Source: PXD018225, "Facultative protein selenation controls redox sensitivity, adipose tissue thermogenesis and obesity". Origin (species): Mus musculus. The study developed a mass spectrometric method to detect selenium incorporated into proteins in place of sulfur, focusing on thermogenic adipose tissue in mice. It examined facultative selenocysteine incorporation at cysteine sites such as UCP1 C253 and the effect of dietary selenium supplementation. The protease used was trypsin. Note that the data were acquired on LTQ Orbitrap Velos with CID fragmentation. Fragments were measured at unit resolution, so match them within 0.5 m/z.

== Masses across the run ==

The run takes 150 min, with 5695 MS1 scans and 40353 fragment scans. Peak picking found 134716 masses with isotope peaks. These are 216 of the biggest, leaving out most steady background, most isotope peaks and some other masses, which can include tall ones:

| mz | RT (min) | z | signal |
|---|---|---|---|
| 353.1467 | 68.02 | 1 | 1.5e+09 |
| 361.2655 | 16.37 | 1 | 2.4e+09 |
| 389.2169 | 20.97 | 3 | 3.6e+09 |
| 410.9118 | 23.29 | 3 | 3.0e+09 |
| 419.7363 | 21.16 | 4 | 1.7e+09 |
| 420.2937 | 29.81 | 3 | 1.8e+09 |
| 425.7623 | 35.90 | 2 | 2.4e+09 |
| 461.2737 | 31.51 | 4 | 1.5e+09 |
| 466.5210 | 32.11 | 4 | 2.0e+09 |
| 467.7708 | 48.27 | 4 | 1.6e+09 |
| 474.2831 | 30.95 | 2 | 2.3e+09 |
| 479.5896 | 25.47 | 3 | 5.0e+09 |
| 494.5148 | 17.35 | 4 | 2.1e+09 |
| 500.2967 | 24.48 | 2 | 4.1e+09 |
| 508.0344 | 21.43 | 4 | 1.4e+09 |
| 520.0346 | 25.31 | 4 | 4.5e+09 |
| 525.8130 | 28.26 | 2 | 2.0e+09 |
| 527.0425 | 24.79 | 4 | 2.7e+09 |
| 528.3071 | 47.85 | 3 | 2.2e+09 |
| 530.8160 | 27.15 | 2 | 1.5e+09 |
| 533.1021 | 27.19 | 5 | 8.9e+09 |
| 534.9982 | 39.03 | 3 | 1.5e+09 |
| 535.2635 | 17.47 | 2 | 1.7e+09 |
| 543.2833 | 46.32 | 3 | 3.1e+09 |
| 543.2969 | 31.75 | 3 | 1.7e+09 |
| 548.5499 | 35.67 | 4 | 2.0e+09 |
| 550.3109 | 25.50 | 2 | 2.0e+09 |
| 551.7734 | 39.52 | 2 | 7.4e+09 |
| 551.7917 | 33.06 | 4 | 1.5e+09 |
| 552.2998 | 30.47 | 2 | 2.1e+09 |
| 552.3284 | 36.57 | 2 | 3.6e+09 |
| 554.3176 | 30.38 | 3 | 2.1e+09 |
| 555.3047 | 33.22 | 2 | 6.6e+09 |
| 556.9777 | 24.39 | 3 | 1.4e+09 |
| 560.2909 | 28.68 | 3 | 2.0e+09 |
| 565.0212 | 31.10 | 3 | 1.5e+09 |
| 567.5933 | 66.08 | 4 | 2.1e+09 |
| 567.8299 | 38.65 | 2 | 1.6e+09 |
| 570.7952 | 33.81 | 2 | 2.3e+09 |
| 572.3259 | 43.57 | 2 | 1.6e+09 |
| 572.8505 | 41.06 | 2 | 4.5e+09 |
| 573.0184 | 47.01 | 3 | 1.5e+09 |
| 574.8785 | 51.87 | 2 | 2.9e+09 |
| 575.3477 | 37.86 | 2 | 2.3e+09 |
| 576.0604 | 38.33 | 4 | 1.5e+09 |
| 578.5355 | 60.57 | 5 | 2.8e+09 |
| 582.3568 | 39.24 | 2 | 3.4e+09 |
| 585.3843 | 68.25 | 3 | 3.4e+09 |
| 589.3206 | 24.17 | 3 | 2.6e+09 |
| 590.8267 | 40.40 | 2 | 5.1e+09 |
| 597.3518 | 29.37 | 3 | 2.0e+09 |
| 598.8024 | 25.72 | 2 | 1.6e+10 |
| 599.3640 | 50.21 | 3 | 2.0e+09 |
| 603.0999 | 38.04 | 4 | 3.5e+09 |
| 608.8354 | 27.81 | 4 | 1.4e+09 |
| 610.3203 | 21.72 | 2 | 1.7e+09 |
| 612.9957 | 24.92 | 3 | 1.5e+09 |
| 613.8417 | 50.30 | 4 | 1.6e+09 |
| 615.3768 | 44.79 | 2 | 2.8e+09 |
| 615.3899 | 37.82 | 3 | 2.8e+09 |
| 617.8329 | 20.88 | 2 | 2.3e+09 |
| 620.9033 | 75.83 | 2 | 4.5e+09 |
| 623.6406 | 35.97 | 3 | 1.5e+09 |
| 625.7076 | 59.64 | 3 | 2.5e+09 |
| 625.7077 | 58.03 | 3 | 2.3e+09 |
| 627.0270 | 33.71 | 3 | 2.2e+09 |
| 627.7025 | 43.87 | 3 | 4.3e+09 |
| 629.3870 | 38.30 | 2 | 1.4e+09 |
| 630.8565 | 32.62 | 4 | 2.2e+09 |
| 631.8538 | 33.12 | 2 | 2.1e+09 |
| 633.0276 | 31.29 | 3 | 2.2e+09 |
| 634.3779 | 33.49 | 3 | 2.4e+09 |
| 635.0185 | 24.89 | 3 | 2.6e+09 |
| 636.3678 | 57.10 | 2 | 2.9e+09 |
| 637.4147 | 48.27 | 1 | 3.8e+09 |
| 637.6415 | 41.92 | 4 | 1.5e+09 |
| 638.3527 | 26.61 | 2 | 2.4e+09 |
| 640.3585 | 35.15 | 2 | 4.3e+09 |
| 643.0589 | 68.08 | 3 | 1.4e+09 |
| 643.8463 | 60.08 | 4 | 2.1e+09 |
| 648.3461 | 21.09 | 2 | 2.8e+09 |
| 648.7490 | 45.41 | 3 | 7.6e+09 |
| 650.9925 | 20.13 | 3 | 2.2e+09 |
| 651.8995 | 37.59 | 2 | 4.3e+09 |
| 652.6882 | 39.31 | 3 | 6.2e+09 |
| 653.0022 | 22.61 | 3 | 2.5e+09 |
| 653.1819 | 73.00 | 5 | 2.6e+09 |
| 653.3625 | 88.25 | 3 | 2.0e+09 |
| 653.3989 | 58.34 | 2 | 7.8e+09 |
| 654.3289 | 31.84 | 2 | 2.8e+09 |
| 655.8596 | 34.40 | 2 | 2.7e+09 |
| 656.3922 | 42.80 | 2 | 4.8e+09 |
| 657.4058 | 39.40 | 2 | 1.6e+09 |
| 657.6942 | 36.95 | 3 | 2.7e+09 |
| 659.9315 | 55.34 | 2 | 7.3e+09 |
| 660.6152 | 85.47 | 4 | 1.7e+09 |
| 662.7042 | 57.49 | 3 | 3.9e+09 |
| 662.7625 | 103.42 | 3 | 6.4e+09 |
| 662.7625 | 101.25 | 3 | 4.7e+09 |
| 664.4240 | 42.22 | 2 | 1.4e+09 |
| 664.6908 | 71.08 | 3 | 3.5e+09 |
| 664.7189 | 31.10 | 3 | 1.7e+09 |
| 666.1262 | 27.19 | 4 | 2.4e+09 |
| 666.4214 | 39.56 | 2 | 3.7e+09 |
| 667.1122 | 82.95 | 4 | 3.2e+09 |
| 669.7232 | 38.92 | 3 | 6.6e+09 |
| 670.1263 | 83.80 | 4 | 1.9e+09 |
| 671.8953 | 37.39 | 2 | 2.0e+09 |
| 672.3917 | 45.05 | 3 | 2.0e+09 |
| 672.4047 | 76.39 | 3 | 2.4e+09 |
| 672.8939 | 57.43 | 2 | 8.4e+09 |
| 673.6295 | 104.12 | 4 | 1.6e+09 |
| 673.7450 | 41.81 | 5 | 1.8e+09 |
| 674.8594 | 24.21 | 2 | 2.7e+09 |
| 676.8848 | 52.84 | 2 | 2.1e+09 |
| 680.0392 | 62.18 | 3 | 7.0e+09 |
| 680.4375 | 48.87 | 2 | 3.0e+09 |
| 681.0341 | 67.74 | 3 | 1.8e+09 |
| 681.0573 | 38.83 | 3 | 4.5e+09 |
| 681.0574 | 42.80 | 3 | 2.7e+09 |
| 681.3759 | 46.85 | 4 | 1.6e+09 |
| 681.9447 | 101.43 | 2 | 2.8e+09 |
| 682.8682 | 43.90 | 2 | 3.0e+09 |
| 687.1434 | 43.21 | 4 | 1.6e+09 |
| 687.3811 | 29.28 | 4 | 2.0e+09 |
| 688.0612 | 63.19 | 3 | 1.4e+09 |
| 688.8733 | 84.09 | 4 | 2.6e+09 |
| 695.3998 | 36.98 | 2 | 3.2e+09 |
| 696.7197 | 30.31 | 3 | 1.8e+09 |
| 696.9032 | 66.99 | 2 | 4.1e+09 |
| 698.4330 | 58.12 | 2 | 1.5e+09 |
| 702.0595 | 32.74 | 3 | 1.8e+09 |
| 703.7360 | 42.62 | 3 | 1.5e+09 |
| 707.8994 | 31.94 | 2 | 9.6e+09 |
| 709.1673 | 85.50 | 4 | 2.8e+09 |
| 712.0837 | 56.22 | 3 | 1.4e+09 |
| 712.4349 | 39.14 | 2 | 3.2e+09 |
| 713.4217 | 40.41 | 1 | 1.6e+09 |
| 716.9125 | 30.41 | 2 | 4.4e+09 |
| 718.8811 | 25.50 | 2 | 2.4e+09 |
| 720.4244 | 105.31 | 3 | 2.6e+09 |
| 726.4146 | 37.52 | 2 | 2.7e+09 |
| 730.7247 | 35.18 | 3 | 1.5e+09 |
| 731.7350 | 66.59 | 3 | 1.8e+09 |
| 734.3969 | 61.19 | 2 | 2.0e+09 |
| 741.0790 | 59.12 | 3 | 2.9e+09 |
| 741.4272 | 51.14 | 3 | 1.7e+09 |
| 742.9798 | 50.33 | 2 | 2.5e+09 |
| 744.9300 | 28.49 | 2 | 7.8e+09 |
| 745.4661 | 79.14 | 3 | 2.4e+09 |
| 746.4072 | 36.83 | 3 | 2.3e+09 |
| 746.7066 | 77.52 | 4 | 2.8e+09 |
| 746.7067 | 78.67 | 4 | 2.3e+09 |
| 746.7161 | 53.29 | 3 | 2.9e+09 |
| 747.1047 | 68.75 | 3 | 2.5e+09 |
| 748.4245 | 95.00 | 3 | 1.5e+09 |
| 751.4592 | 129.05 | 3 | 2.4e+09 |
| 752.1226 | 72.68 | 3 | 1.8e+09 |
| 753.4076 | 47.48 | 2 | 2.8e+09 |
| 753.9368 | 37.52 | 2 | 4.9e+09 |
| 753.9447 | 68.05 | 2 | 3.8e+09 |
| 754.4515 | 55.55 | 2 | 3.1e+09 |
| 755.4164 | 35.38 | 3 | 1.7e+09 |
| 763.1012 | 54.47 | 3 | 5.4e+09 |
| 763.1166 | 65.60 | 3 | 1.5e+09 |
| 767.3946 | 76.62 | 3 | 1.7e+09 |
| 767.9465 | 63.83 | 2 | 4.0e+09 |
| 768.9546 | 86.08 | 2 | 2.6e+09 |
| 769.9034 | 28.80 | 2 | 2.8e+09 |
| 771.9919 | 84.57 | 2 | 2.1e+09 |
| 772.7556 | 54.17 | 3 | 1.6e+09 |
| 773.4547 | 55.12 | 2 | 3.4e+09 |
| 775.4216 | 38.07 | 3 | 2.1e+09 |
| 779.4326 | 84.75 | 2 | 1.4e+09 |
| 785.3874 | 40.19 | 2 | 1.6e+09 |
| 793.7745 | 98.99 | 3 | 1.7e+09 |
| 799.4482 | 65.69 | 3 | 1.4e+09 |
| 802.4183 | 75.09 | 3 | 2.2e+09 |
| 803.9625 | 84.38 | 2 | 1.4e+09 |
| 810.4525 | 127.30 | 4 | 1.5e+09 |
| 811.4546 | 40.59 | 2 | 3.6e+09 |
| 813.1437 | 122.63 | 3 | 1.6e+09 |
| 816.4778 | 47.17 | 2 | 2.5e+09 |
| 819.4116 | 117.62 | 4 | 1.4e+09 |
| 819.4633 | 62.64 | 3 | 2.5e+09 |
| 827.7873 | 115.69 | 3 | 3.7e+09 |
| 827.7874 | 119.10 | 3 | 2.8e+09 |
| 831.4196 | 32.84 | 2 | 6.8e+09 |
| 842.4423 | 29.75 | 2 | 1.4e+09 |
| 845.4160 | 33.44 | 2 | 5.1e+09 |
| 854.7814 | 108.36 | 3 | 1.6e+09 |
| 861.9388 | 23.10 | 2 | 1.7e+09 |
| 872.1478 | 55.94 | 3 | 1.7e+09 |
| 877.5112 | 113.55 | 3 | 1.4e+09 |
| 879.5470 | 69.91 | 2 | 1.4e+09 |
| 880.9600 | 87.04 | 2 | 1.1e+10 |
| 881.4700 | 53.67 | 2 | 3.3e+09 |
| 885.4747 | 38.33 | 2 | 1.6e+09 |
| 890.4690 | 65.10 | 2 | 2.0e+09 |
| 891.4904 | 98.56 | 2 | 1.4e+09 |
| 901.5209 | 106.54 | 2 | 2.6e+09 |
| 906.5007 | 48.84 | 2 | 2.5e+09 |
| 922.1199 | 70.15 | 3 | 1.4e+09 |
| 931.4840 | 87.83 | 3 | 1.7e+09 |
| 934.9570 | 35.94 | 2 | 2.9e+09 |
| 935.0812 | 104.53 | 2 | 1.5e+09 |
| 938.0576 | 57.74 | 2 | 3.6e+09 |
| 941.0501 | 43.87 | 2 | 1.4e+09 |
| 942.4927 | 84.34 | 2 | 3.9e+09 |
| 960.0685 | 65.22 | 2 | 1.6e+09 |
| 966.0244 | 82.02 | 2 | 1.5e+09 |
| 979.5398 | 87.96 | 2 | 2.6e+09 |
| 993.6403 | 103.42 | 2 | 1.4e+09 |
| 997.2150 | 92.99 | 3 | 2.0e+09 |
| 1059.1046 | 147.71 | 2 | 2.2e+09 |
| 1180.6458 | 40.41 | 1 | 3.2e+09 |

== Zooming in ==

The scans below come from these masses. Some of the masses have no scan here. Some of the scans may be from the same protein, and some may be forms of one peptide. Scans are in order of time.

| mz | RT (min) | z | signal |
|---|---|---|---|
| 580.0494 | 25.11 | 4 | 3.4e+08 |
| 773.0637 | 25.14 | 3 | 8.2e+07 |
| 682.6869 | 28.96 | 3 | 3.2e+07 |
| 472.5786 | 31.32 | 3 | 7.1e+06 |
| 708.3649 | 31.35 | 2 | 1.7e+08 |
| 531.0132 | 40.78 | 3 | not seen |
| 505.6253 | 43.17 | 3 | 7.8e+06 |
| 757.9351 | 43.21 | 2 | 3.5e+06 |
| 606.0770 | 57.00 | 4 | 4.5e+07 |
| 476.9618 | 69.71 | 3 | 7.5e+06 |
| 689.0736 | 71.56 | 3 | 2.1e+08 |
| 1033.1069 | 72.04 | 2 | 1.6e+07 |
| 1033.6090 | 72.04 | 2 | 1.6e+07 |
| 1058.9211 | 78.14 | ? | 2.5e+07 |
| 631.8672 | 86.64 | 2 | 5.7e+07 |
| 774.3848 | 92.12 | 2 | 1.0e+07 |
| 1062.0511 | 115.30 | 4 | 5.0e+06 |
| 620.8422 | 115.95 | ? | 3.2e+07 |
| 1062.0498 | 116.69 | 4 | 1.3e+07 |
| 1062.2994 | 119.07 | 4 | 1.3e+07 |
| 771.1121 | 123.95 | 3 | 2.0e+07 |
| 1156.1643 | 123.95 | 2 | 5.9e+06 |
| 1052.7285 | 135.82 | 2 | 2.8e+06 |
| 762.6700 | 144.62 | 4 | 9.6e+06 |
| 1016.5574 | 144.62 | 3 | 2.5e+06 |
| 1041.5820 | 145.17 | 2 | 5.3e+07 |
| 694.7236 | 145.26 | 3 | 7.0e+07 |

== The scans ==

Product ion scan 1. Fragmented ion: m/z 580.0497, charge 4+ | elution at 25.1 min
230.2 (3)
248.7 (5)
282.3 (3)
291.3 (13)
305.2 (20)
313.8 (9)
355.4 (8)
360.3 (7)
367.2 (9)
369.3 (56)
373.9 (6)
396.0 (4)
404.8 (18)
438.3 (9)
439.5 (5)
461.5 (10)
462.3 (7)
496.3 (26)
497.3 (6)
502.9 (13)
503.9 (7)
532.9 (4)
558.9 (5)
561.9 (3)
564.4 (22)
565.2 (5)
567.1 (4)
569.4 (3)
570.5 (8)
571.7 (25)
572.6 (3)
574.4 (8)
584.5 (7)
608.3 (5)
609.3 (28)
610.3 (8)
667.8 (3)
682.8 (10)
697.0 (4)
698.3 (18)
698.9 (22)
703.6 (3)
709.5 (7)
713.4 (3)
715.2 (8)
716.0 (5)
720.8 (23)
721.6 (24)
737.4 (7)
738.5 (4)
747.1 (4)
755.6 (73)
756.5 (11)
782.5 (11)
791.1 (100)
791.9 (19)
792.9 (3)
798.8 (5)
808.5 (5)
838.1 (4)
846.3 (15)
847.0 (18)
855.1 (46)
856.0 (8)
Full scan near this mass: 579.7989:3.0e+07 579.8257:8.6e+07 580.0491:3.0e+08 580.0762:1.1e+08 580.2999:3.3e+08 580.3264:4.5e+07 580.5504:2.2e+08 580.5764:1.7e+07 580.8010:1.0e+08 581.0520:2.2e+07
Marked peaks: {"305.2": "b3(2+)", "367.2": "b1", "369.3": "b4(2+)", "404.8": "b5(2+)", "438.3": "y5(2+)", "496.3": "b2", "497.3": "b2 M+1", "502.9": "y6(2+)", "570.5": "y11(3+)", "609.3": "b3", "610.3": "b3 M+1", "698.3": "y8(2+)", "715.2": "b13(3+)", "737.4": "b4", "755.6": "y9(2+)", "791.1": "y10(2+)", "808.5": "b5", "855.1": "y11(2+)"}
Putative peptide: (+229.16)-HELQANC(+125.05)YEEVK(+229.16)DR
P(correct): 99%

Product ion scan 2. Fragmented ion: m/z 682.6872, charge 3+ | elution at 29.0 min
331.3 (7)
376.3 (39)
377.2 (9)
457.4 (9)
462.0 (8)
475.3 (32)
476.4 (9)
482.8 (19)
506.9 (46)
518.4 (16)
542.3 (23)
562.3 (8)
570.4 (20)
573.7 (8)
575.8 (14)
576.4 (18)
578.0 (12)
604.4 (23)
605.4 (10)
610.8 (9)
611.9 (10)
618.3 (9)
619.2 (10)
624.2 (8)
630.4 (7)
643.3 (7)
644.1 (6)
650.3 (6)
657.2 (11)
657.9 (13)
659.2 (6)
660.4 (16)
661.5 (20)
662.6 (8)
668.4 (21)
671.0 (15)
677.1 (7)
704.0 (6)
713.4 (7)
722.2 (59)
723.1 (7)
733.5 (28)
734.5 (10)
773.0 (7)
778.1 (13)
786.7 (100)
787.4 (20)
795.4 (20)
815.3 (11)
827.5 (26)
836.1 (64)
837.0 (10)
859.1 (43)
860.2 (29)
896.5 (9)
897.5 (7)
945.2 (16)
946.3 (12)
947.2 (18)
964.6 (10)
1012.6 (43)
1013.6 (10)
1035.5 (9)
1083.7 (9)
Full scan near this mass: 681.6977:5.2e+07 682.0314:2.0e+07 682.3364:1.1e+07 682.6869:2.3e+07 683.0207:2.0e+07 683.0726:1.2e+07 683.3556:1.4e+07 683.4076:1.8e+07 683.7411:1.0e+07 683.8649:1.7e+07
Marked peaks: {"376.3": "y1", "377.2": "y1 M+1", "457.4": "y2-18", "462.0": "b6(2+)", "475.3": "y2", "476.4": "y2 M+1", "575.8": "b7(2+)", "604.4": "y3", "605.4": "y3 M+1", "657.2": "b8(2+)", "722.2": "b9(2+)", "733.5": "y4", "734.5": "y4 M+1", "786.7": "b10(2+)", "836.1": "b11(2+)", "896.5": "y5"}
Putative peptide: (+229.16)-HELQANC(+125.05)YEEVK(+229.16)
P(correct): 99%

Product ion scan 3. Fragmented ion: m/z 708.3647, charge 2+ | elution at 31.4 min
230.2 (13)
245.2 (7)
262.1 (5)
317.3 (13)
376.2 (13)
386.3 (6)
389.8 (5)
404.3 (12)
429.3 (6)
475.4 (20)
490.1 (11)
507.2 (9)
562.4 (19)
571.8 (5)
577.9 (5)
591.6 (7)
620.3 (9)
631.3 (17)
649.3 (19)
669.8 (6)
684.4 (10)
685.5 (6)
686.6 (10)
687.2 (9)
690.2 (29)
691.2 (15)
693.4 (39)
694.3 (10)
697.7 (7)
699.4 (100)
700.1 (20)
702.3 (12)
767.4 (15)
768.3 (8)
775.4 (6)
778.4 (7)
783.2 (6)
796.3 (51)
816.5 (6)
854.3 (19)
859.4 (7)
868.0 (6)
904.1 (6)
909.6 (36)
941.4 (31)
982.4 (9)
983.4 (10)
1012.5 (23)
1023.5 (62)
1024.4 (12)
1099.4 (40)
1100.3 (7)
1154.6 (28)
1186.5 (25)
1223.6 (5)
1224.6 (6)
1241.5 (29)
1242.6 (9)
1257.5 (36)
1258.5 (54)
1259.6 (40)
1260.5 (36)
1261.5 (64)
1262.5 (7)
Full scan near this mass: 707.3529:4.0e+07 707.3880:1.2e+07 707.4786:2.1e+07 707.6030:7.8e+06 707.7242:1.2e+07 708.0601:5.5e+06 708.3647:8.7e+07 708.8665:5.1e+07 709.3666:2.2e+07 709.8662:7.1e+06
Marked peaks: {"245.2": "y2-17", "262.1": "y2", "317.3": "b1", "376.2": "a2", "386.3": "b2-18", "404.3": "b2", "475.4": "b3", "490.1": "y4-17", "507.2": "y4", "562.4": "b4", "620.3": "y5", "631.3": "b5-18", "649.3": "b5", "699.4": "precursor-18(2+)", "767.4": "y6", "768.3": "y6 M+1", "778.4": "b6-18", "796.3": "b6", "854.3": "y7", "909.6": "b7", "941.4": "y8", "1012.5": "y9", "1023.5": "b8", "1024.4": "b8 M+1", "1099.4": "y10", "1100.3": "y10 M+1", "1154.6": "b9", "1223.6": "b10-18", "1224.6": "b10-17", "1241.5": "b10", "1242.6": "b10 M+1"}
Putative peptide: (+229.16)-SSASSFLNMSR
P(correct): 99%

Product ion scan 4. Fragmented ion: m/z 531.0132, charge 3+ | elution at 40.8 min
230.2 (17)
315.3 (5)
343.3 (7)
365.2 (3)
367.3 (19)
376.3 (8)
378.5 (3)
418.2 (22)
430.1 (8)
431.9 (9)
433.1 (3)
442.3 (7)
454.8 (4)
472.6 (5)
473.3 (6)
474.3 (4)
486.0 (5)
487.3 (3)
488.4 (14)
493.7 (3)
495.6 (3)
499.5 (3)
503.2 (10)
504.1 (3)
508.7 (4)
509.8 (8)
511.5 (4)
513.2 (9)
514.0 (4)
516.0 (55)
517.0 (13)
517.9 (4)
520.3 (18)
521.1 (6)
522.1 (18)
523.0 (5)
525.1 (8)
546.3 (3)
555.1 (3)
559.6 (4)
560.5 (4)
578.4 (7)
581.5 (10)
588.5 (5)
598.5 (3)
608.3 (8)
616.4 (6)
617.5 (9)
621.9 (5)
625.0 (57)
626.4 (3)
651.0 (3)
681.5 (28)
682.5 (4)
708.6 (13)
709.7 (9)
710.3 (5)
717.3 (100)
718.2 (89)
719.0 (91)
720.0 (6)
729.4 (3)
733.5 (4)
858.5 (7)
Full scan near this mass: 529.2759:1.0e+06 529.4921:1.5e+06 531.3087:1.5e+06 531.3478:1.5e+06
Marked peaks: {"315.3": "a1", "343.3": "b1", "367.3": "y2(2+)", "376.3": "y1", "430.1": "b2 or b5(2+)", "431.9": "y3(2+)", "488.4": "y4(2+)", "525.1": "precursor-18(3+)", "581.5": "y5(2+)", "588.5": "a3", "616.4": "b3", "625.0": "y6(2+)", "729.4": "b4", "733.5": "y2", "858.5": "b5"}
Putative peptide: (+229.16)-LSWIEK(+229.16)K(+229.16)
P(correct): 95%

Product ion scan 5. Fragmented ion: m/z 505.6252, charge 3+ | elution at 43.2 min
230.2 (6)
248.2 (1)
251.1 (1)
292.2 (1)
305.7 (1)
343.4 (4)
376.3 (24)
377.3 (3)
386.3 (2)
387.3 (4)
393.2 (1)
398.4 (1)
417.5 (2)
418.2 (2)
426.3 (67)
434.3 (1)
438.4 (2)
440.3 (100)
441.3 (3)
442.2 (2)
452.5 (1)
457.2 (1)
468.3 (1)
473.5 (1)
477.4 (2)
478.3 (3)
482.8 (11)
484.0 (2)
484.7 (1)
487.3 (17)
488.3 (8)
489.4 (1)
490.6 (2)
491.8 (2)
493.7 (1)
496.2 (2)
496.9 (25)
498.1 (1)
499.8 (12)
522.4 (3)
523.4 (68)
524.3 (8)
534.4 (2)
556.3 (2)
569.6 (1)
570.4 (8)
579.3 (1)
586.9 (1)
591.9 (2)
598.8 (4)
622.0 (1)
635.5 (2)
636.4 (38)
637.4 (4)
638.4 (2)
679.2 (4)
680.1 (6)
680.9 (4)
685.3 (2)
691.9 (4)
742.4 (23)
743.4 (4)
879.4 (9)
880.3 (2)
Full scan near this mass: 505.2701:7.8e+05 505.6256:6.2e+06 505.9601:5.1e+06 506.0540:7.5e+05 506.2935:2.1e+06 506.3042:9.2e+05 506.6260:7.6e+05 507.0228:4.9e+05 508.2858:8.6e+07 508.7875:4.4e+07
Marked peaks: {"376.3": "y1", "377.3": "y1 M+1", "387.3": "y4(2+)", "440.3": "b5(2+)", "496.9": "b6(2+)", "499.8": "precursor-18(3+)", "523.4": "y2", "524.3": "y2 M+1", "570.4": "b7(2+)", "636.4": "y3", "637.4": "y3 M+1", "685.3": "b3", "742.4": "b4", "743.4": "b4 M+1", "879.4": "b5", "880.3": "b5 M+1"}
Putative peptide: (+229.16)-INC(+125.05)GHLFK(+229.16)
P(correct): 99%

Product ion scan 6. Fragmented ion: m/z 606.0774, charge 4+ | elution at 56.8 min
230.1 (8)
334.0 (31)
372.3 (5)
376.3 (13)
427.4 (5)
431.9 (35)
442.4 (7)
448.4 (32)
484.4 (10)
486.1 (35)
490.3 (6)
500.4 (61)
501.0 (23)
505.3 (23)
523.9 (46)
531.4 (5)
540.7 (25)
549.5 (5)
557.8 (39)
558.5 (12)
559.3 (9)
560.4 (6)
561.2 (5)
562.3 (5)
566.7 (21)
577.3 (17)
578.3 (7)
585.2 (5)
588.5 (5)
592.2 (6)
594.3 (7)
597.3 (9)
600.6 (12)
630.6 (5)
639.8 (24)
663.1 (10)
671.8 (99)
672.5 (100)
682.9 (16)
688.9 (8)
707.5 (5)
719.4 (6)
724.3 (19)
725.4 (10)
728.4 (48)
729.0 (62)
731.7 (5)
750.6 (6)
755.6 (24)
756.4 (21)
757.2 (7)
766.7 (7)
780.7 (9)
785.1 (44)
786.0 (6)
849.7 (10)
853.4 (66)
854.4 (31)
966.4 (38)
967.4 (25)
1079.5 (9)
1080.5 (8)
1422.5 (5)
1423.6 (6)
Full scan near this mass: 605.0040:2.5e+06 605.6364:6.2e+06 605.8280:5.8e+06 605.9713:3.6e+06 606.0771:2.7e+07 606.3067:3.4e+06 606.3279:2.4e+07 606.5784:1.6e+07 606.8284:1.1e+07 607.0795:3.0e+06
Marked peaks: {"376.3": "y1", "431.9": "y3(2+)", "448.4": "y6(3+)", "486.1": "y7(3+)", "490.3": "b2", "500.4": "y4(2+)", "505.3": "y2", "523.9": "y8(3+)", "531.4": "b7-18(2+)", "540.7": "b7(2+)", "557.8": "y5(2+)", "566.7": "y9(3+)", "577.3": "b3", "578.3": "b3 M+1", "639.8": "b11(3+)", "663.1": "y6-18(2+)", "671.8": "y6(2+)", "682.9": "b12(3+)", "719.4": "y7-18(2+)", "724.3": "b4", "725.4": "b4 M+1", "728.4": "y7(2+)", "780.7": "b10(2+)", "785.1": "y8(2+)", "849.7": "y9(2+)", "853.4": "b5", "854.4": "b5 M+1", "966.4": "b6 or y11(2+)", "1079.5": "b7", "1422.5": "b9"}
Putative peptide: (+229.16)-MESFELLC(+125.05)DHK(+229.16)EK(+229.16)
P(correct): 99%

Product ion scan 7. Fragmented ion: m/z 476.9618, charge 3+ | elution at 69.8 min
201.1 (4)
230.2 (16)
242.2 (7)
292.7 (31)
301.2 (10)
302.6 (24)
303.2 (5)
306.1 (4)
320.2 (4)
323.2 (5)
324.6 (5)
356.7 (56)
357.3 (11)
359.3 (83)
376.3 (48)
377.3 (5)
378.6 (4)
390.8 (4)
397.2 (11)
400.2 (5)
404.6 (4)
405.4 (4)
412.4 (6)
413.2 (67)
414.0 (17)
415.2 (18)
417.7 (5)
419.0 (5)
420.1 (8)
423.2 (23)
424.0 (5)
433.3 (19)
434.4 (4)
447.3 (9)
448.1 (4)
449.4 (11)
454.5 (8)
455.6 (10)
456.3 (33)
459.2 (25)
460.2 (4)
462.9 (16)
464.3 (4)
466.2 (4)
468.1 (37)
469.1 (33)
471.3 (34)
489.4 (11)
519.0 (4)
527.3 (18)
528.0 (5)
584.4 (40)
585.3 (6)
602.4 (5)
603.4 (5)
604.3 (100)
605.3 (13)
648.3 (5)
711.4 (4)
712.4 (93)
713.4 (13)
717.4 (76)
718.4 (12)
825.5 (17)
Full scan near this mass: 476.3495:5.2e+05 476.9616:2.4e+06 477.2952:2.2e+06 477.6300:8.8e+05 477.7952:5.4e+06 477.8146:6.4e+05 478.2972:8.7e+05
Marked peaks: {"292.7": "b4(2+)", "302.6": "y2(2+)", "356.7": "b5(2+)", "376.3": "y1", "377.3": "y1 M+1", "400.2": "b2", "413.2": "b6(2+)", "423.2": "y4(2+)", "527.3": "b7(2+)", "584.4": "b4", "585.3": "b4 M+1", "604.3": "y2", "605.3": "y2 M+1", "712.4": "b5", "713.4": "b5 M+1", "717.4": "y3", "718.4": "y3 M+1", "825.5": "b6"}
Putative peptide: (+229.16)-GIALQLC(+125.05)K(+229.16)
P(correct): 99%

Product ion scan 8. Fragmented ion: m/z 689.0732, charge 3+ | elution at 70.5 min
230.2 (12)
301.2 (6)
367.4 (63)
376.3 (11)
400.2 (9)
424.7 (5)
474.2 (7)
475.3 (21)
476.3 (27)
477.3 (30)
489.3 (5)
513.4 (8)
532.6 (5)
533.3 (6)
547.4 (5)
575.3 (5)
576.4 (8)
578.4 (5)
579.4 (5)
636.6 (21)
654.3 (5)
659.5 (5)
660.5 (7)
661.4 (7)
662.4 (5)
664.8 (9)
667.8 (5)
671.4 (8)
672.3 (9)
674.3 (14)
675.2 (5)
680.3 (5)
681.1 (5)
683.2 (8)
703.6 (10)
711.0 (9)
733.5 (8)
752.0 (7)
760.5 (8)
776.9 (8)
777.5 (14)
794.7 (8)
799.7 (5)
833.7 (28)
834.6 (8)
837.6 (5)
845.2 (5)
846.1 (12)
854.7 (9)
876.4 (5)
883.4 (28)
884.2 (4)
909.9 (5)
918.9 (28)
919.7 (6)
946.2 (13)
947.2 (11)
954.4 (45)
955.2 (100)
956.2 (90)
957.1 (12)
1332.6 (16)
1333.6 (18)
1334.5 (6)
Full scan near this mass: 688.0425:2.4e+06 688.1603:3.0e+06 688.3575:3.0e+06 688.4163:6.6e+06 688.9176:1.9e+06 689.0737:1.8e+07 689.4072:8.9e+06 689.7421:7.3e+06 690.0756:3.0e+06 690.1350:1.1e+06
Marked peaks: {"301.2": "b1", "367.4": "y2(2+)", "376.3": "y1", "400.2": "b2", "489.3": "y4(2+)", "513.4": "b3", "660.5": "b4", "683.2": "precursor-18(3+)", "703.6": "y7(2+)", "733.5": "y2", "776.9": "y8(2+)", "833.7": "y9(2+)", "883.4": "y10(2+)", "1332.6": "b9"}
Putative peptide: (+229.16)-AVLFC(+125.05)LSEDK(+229.16)K(+229.16)
P(correct): 99%

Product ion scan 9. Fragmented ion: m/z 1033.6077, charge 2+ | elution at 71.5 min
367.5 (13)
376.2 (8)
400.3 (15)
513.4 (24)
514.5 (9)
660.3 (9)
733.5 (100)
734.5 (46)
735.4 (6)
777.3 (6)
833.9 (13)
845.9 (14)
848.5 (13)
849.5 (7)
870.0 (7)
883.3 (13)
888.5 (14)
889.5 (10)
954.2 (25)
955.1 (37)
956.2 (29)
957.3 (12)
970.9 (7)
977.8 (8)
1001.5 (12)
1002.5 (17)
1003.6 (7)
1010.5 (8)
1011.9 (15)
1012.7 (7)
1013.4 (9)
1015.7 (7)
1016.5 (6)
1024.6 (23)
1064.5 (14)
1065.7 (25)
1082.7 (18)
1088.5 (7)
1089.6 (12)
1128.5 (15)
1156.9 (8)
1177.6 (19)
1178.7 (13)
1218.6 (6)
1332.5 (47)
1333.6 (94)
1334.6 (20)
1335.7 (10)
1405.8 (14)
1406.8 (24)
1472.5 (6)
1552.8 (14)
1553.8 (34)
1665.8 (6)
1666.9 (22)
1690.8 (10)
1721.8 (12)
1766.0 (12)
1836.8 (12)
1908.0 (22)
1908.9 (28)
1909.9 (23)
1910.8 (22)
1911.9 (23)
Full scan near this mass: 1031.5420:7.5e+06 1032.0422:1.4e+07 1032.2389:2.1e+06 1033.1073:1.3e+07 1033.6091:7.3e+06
Marked peaks: {"376.2": "y1", "400.3": "b2", "513.4": "b3", "514.5": "b3 M+1", "660.3": "b4", "733.5": "y2", "734.5": "y2 M+1", "777.3": "y8(2+)", "848.5": "y3", "849.5": "y3 M+1", "883.3": "y10(2+)", "888.5": "b5", "889.5": "b5 M+1", "977.8": "y4", "1001.5": "b6", "1064.5": "y5", "1088.5": "b7", "1177.6": "y6", "1178.7": "y6 M+1", "1332.5": "b9", "1405.8": "y7", "1552.8": "y8", "1665.8": "y9"}
Putative peptide: (+229.16)-AVLFC(+125.05)LSEDK(+229.16)K(+229.16) picked at isotope +1
P(correct): 99%

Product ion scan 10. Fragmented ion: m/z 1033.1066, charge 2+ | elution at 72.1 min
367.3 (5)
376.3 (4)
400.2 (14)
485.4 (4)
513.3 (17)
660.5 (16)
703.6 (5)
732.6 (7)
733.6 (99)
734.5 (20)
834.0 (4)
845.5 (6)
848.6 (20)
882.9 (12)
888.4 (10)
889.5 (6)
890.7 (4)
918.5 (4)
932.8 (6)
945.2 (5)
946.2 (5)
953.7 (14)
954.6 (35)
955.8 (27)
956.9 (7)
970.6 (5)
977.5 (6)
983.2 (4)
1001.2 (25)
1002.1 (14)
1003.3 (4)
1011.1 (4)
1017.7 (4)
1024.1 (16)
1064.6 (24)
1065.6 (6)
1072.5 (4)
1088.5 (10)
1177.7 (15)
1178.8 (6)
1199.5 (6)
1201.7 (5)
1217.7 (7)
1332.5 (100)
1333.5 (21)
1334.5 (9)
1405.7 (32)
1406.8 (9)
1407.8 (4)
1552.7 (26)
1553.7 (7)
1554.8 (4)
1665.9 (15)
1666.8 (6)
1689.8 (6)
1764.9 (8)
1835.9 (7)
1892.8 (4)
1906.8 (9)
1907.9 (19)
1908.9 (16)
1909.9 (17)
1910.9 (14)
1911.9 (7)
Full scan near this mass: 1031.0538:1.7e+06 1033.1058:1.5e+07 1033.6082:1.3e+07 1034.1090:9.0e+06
Same neutral mass as scan 8, at another charge, but 2 min later. Shared peaks include scan 8's b2, b3, b4, b9, y1, y2, y7(2+) and y10(2+).
Marked peaks: {"376.3": "y1", "400.2": "b2", "485.4": "a3", "513.3": "b3", "660.5": "b4", "703.6": "y7(2+)", "733.6": "y2", "734.5": "y2 M+1", "845.5": "b10(2+)", "848.6": "y3", "882.9": "y10(2+)", "888.4": "b5", "889.5": "b5 M+1", "977.5": "y4", "1024.1": "precursor-18(2+)", "1064.6": "y5", "1065.6": "y5 M+1", "1088.5": "b7", "1177.7": "y6", "1178.8": "y6 M+1", "1199.5": "b8-18", "1217.7": "b8", "1332.5": "b9", "1333.5": "b9 M+1", "1405.7": "y7", "1406.8": "y7 M+1", "1552.7": "y8", "1553.7": "y8 M+1", "1665.9": "y9", "1666.8": "y9 M+1", "1689.8": "b10", "1764.9": "y10"}
Putative peptide: (+229.16)-AVLFC(+125.05)LSEDK(+229.16)K(+229.16)
P(correct): 99%

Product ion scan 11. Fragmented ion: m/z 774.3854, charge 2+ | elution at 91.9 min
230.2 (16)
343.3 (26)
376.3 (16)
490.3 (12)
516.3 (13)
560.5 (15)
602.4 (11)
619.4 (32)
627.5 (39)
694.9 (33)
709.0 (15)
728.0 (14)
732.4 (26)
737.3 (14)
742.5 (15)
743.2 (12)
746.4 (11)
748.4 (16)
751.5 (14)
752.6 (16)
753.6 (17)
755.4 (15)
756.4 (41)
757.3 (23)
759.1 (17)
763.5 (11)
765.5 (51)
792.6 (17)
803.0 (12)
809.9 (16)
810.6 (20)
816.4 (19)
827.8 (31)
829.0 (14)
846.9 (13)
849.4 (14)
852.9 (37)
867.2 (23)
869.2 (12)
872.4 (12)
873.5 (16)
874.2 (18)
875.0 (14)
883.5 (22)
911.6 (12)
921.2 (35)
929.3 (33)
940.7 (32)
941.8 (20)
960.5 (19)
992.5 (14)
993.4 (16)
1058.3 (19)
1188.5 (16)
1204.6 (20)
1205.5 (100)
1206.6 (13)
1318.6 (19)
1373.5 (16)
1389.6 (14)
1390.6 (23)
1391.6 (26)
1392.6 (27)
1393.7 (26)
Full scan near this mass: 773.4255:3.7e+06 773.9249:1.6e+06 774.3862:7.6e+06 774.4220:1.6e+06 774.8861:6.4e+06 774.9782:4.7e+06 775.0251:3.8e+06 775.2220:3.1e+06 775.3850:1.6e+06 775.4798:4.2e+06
Marked peaks: {"343.3": "b1", "490.3": "b2", "619.4": "b3", "732.4": "b4", "765.5": "precursor-18(2+)", "816.4": "y5", "929.3": "y6", "960.5": "b5", "1058.3": "y7", "1188.5": "b6", "1205.5": "y8", "1206.6": "y8 M+1", "1373.5": "b8"}
Putative peptide: (+229.16)-LFELC(+125.05)C(+125.05)ANR
P(correct): 99%

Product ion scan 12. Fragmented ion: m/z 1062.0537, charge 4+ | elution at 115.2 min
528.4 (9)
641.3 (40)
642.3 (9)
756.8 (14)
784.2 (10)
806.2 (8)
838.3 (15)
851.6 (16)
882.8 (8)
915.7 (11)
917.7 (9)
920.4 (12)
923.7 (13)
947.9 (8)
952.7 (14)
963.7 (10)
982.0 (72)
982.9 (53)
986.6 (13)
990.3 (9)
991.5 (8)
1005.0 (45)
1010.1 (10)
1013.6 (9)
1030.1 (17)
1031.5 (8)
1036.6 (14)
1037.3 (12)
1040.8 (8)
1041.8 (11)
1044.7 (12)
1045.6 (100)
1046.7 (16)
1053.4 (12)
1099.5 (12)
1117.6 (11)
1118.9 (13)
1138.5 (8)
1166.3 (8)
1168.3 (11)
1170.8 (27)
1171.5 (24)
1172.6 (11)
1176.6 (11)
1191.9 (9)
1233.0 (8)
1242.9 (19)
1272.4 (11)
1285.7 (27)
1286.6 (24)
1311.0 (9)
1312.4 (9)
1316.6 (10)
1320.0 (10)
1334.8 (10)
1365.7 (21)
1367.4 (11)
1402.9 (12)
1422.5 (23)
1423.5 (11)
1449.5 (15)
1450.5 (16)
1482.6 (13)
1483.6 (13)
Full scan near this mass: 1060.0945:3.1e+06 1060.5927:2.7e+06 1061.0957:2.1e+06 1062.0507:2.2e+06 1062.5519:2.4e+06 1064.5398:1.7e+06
Marked peaks: {"528.4": "b3", "1045.6": "y9-18", "1046.7": "y9-18 M+1", "1176.6": "y10", "1365.7": "b23(2+)", "1402.9": "y12", "1422.5": "b24(2+)", "1483.6": "b13"}
Putative peptide: (+229.16)-QGIGQAPVSATEDSEIRNNAAC(+125.05)YLPEISQLLNHVPR
P(correct): 90%

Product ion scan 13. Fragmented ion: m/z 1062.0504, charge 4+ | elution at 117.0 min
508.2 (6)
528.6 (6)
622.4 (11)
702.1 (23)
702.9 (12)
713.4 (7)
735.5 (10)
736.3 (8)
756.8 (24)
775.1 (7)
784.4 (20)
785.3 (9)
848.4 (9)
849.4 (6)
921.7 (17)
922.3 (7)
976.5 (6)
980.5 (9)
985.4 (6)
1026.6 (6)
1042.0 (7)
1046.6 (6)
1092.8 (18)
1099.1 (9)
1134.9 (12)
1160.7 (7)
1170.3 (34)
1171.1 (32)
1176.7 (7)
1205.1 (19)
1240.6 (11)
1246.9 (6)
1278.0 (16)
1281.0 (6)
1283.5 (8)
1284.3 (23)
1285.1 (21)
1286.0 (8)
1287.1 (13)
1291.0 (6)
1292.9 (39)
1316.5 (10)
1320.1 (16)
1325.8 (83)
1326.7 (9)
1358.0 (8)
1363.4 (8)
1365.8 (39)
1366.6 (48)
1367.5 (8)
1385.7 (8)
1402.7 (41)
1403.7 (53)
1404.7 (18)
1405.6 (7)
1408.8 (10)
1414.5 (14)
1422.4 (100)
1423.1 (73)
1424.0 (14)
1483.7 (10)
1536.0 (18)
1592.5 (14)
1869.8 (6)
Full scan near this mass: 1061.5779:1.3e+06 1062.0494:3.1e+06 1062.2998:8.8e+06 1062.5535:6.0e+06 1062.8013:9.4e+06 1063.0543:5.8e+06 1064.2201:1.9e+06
The same precursor as scan 12, but 2 min later. Recurring here: that scan's b3, b13, b23(2+), b24(2+), y10 and y12.
Marked peaks: {"508.2": "y4", "528.6": "b3", "622.4": "y5", "702.1": "y12(2+)", "713.4": "b5", "735.5": "y6", "784.4": "b6", "785.3": "b6 M+1", "848.4": "y7", "849.4": "y7 M+1", "921.7": "y23(3+)", "976.5": "y8", "980.5": "b8", "1042.0": "b18(2+)", "1046.6": "y9-17", "1099.1": "b19(2+)", "1134.9": "b20(2+)", "1170.3": "b21(2+)", "1176.7": "y10", "1278.0": "y34(3+)", "1284.3": "b22(2+)", "1358.0": "b35(3+)", "1365.8": "b23(2+)", "1385.7": "y12-17", "1402.7": "y12", "1422.4": "b24(2+)", "1483.7": "b13", "1869.8": "b32(2+)"}
Putative peptide: (+229.16)-QGIGQAPVSATEDSEIRNNAAC(+125.05)YLPEISQLLNHVPR
P(correct): 99%

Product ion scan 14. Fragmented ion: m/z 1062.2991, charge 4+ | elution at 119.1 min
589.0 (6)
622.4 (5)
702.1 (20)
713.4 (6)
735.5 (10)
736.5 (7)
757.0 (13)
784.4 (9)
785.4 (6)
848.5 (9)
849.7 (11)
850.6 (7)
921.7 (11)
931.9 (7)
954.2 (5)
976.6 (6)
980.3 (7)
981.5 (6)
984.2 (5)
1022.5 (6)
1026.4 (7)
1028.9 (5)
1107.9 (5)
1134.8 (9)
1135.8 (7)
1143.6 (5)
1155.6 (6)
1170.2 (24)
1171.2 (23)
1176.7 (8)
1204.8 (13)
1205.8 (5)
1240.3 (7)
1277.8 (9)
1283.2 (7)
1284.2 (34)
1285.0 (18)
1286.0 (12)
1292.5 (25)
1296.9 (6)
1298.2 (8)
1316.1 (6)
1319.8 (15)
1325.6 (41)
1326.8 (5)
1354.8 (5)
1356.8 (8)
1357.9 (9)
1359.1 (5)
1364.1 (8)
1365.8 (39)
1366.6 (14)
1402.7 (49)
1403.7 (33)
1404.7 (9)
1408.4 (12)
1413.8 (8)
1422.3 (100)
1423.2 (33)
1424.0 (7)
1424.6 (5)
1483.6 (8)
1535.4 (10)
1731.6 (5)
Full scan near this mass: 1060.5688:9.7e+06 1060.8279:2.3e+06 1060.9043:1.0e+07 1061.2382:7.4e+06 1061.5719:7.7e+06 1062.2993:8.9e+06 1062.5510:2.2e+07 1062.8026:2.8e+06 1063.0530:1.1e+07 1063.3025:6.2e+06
Marked peaks: {"589.0": "y10(2+)", "622.4": "y5", "702.1": "y12(2+)", "713.4": "b5", "735.5": "y6", "784.4": "b6", "848.5": "y7", "849.7": "y21(3+)", "921.7": "y23(3+)", "976.6": "y8", "1134.8": "b20(2+)", "1170.2": "b21(2+)", "1176.7": "y10", "1277.8": "y34(3+)", "1284.2": "b22(2+)", "1292.5": "b33(3+)", "1325.6": "b34(3+)", "1357.9": "b35(3+)", "1365.8": "b23(2+)", "1402.7": "y12", "1403.7": "y12 M+1", "1422.3": "b24(2+)", "1483.6": "b13", "1535.4": "b26(2+)", "1731.6": "y30(2+)"}
Putative peptide: (+229.16)-QGIGQAPVSATEDSEIRNNAAC(+125.05)YLPEISQLLNHVPR picked at isotope +1
P(correct): 90%

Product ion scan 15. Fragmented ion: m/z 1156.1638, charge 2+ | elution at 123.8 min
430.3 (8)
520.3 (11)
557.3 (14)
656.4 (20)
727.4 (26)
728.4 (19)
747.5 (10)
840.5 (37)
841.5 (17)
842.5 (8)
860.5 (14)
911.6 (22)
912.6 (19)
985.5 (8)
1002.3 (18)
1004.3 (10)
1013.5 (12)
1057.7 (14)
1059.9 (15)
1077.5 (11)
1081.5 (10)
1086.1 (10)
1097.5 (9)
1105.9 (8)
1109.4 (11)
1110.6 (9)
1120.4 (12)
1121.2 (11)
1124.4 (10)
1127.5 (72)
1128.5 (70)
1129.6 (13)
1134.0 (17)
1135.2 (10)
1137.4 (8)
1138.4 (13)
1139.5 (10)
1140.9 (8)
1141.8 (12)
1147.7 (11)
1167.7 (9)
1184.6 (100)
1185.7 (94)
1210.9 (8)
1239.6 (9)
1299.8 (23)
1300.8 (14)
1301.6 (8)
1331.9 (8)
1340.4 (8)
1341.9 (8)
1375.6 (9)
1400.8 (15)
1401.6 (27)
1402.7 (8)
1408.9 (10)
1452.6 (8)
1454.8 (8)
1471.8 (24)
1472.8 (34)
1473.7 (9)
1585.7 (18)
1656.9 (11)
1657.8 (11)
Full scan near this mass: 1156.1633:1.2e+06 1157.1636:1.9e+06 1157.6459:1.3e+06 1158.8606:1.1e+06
Marked peaks: {"430.3": "a1", "520.3": "y3", "557.3": "b2", "656.4": "b3", "727.4": "b4", "747.5": "y5", "840.5": "b5", "841.5": "b5 M+1", "860.5": "y6", "911.6": "b6", "1109.4": "b8-18", "1110.6": "b8-18 M+1", "1127.5": "b8", "1167.7": "y9-17", "1184.6": "y9", "1185.7": "y9 M+1", "1299.8": "y10", "1300.8": "y10 M+1", "1400.8": "y11", "1454.8": "y12-17", "1471.8": "y12"}
Putative peptide: (+229.16)-C(+125.05)VVALATDPNILNLSGK(+229.16)
P(correct): 99%

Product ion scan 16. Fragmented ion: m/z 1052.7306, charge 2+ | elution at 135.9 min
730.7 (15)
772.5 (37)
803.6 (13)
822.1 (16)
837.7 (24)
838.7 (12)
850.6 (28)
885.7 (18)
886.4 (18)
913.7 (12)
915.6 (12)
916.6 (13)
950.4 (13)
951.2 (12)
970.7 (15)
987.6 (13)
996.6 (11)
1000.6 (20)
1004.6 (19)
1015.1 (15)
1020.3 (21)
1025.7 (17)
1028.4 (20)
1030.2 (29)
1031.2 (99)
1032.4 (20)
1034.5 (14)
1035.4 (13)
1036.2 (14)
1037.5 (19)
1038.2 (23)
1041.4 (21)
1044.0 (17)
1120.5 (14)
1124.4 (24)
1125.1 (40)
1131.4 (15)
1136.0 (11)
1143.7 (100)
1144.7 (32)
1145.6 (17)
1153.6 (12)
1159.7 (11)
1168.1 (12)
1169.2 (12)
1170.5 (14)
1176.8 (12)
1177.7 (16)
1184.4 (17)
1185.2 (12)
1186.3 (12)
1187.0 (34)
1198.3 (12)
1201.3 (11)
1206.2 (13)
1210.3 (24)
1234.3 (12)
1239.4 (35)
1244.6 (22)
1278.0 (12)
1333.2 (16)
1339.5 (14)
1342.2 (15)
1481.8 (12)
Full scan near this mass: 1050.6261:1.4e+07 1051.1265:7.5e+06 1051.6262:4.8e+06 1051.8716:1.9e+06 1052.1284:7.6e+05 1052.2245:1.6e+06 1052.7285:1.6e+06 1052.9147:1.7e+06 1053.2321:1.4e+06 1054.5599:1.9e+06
Marked peaks: no assignments
Putative peptide: unassigned

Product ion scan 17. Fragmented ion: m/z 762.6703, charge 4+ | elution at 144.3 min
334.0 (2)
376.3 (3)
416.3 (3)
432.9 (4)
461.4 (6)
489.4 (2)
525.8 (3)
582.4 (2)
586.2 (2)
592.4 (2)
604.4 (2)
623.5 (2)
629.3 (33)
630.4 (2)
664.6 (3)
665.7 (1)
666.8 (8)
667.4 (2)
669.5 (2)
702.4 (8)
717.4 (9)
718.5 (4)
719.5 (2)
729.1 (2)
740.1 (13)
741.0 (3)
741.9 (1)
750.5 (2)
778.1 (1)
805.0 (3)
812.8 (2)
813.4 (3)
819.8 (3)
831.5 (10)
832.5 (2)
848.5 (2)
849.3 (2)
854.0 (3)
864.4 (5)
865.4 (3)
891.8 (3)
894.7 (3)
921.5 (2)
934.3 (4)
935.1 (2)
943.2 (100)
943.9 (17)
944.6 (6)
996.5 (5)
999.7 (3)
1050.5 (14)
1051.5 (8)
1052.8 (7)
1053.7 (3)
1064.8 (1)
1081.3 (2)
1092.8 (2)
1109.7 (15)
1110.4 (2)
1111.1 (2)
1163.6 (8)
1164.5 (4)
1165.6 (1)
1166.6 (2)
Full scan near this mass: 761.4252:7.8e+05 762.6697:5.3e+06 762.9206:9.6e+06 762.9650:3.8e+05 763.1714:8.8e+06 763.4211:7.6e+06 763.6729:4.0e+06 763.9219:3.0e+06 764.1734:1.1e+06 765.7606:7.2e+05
Marked peaks: {"376.3": "y1", "489.4": "y2", "629.3": "y14(3+)", "669.5": "y9(2+)", "717.4": "b5", "718.5": "b5 M+1", "864.4": "b6", "865.4": "b6 M+1", "894.7": "y13(2+)", "943.2": "y14(2+)", "999.7": "y15(2+)", "1050.5": "b8", "1051.5": "b8 M+1", "1092.8": "y17(2+)", "1163.6": "b9", "1164.5": "b9 M+1"}
Putative peptide: (+229.16)-MAATLFGEIPYSTVHEALHNFLK(+229.16)
P(correct): 99%

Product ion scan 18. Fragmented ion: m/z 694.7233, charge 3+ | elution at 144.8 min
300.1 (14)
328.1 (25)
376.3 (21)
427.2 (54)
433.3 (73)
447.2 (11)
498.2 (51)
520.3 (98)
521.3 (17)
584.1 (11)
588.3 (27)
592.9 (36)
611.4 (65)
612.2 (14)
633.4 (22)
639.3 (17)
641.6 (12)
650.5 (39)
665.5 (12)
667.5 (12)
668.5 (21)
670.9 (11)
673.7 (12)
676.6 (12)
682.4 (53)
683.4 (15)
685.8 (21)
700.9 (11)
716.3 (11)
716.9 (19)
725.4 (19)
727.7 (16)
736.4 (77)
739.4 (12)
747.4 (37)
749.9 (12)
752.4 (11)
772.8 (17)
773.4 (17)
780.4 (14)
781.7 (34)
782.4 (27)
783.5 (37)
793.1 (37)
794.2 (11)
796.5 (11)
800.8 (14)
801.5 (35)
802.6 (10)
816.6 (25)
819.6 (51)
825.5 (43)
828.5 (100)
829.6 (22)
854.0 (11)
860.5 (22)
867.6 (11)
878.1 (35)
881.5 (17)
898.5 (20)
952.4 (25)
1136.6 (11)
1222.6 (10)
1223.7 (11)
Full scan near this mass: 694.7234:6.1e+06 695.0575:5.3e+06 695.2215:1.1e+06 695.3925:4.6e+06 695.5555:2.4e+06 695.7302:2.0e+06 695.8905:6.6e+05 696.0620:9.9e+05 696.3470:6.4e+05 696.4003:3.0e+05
Against scan 15, this peptide measures about 229.16 Da lighter. Shared peaks include scan 15's y3, y5 and y6. Moved by the same mass: that scan's b2 to 328.1, b3 to 427.2, b5 to 611.4, b6 to 682.4, b8 to 898.5.
Marked peaks: {"300.1": "a2", "328.1": "b2", "376.3": "y1", "427.2": "b3", "433.3": "y2", "498.2": "b4 or b9(2+)", "520.3": "y3", "521.3": "y3 M+1", "584.1": "y9-18(2+)", "592.9": "y9(2+)", "611.4": "b5", "612.2": "b5 M+1", "633.4": "y4", "650.5": "y10(2+)", "668.5": "b12(2+)", "682.4": "b6", "683.4": "b6 M+1", "700.9": "y11(2+)", "725.4": "b13(2+)", "736.4": "y12(2+)", "747.4": "y5", "781.7": "b14(2+)", "783.5": "b7", "793.1": "y13(2+)", "816.6": "b15-18(2+)", "825.5": "b15(2+)", "828.5": "y14(2+)", "854.0": "b16(2+)", "860.5": "y6", "878.1": "y15(2+)", "898.5": "b8", "1222.6": "b11"}
Putative peptide: C(+125.05)VVALATDPNILNLSGK(+229.16)
P(correct): 99%

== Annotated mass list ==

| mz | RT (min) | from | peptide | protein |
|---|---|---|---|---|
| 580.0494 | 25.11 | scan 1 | (+229.16)-HELQANC(+125.05)YEEVK(+229.16)DR | Cfl1 |
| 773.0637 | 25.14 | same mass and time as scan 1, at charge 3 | (+229.16)-HELQANC(+125.05)YEEVK(+229.16)DR | Cfl1 |
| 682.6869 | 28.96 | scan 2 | (+229.16)-HELQANC(+125.05)YEEVK(+229.16) | Cfl1 |
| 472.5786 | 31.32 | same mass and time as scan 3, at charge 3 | (+229.16)-SSASSFLNMSR | Adck1 |
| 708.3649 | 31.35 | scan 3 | (+229.16)-SSASSFLNMSR | Adck1 |
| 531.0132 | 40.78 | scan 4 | (+229.16)-LSWIEK(+229.16)K(+229.16) | Rmdn2 (or a close relative) |
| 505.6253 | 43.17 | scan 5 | (+229.16)-INC(+125.05)GHLFK(+229.16) | Rmdn2 |
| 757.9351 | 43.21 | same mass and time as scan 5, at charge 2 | (+229.16)-INC(+125.05)GHLFK(+229.16) | Rmdn2 |
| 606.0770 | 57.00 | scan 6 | (+229.16)-MESFELLC(+125.05)DHK(+229.16)EK(+229.16) | Rmdn2 |
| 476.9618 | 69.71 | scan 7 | (+229.16)-GIALQLC(+125.05)K(+229.16) | Dhrs1 |
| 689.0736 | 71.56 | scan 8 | (+229.16)-AVLFC(+125.05)LSEDK(+229.16)K(+229.16) | Cfl1 |
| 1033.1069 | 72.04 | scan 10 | (+229.16)-AVLFC(+125.05)LSEDK(+229.16)K(+229.16) | Cfl1 |
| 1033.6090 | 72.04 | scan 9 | (+229.16)-AVLFC(+125.05)LSEDK(+229.16)K(+229.16) picked at isotope +1 | Cfl1 |
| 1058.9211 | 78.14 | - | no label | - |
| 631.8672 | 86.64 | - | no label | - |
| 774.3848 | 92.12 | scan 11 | (+229.16)-LFELC(+125.05)C(+125.05)ANR | Adck1 |
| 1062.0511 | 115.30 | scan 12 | (+229.16)-QGIGQAPVSATEDSEIRNNAAC(+125.05)YLPEISQLLNHVPR | Adck1 |
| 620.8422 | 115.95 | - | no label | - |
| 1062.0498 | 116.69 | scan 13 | (+229.16)-QGIGQAPVSATEDSEIRNNAAC(+125.05)YLPEISQLLNHVPR | Adck1 |
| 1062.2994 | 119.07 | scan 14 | (+229.16)-QGIGQAPVSATEDSEIRNNAAC(+125.05)YLPEISQLLNHVPR picked at isotope +1 | Adck1 |
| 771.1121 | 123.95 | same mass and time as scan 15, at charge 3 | (+229.16)-C(+125.05)VVALATDPNILNLSGK(+229.16) | Dhrs1 |
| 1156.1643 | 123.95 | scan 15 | (+229.16)-C(+125.05)VVALATDPNILNLSGK(+229.16) | Dhrs1 |
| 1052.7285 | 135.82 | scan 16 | no label | - |
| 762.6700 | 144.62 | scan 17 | (+229.16)-MAATLFGEIPYSTVHEALHNFLK(+229.16) | Rmdn2 |
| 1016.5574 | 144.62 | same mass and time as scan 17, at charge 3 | (+229.16)-MAATLFGEIPYSTVHEALHNFLK(+229.16) | Rmdn2 |
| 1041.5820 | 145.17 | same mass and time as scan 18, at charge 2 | C(+125.05)VVALATDPNILNLSGK(+229.16) | Dhrs1 |
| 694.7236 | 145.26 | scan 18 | C(+125.05)VVALATDPNILNLSGK(+229.16) | Dhrs1 |

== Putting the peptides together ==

- Scans 1, 2, 8, 9 and 10: 3 peptides of Cofilin-1 (Cfl1, P18760). These scans cover residues 35-45 and 133-146 of its 166 residues.
- Scans 3, 11, 12, 13 and 14: 3 peptides of AarF domain-containing protein kinase 1 (Adck1, Q9D0L4). These scans cover residues 82-90, 391-426 and 449-459 of its 525 residues.
- Scans 4, 5, 6 and 17: 4 peptides of Regulator of microtubule dynamics protein 2 (Rmdn2, Q8BSE0). These scans cover residues 197-209, 282-289 and 319-348 of its 410 residues. 1 of the peptides could also come from a close relative.
- Scans 7, 15 and 18: 2 peptides of Dehydrogenase/reductase SDR family member 1 (Dhrs1, Q99L04). These scans cover residues 22-29 and 235-251 of its 313 residues.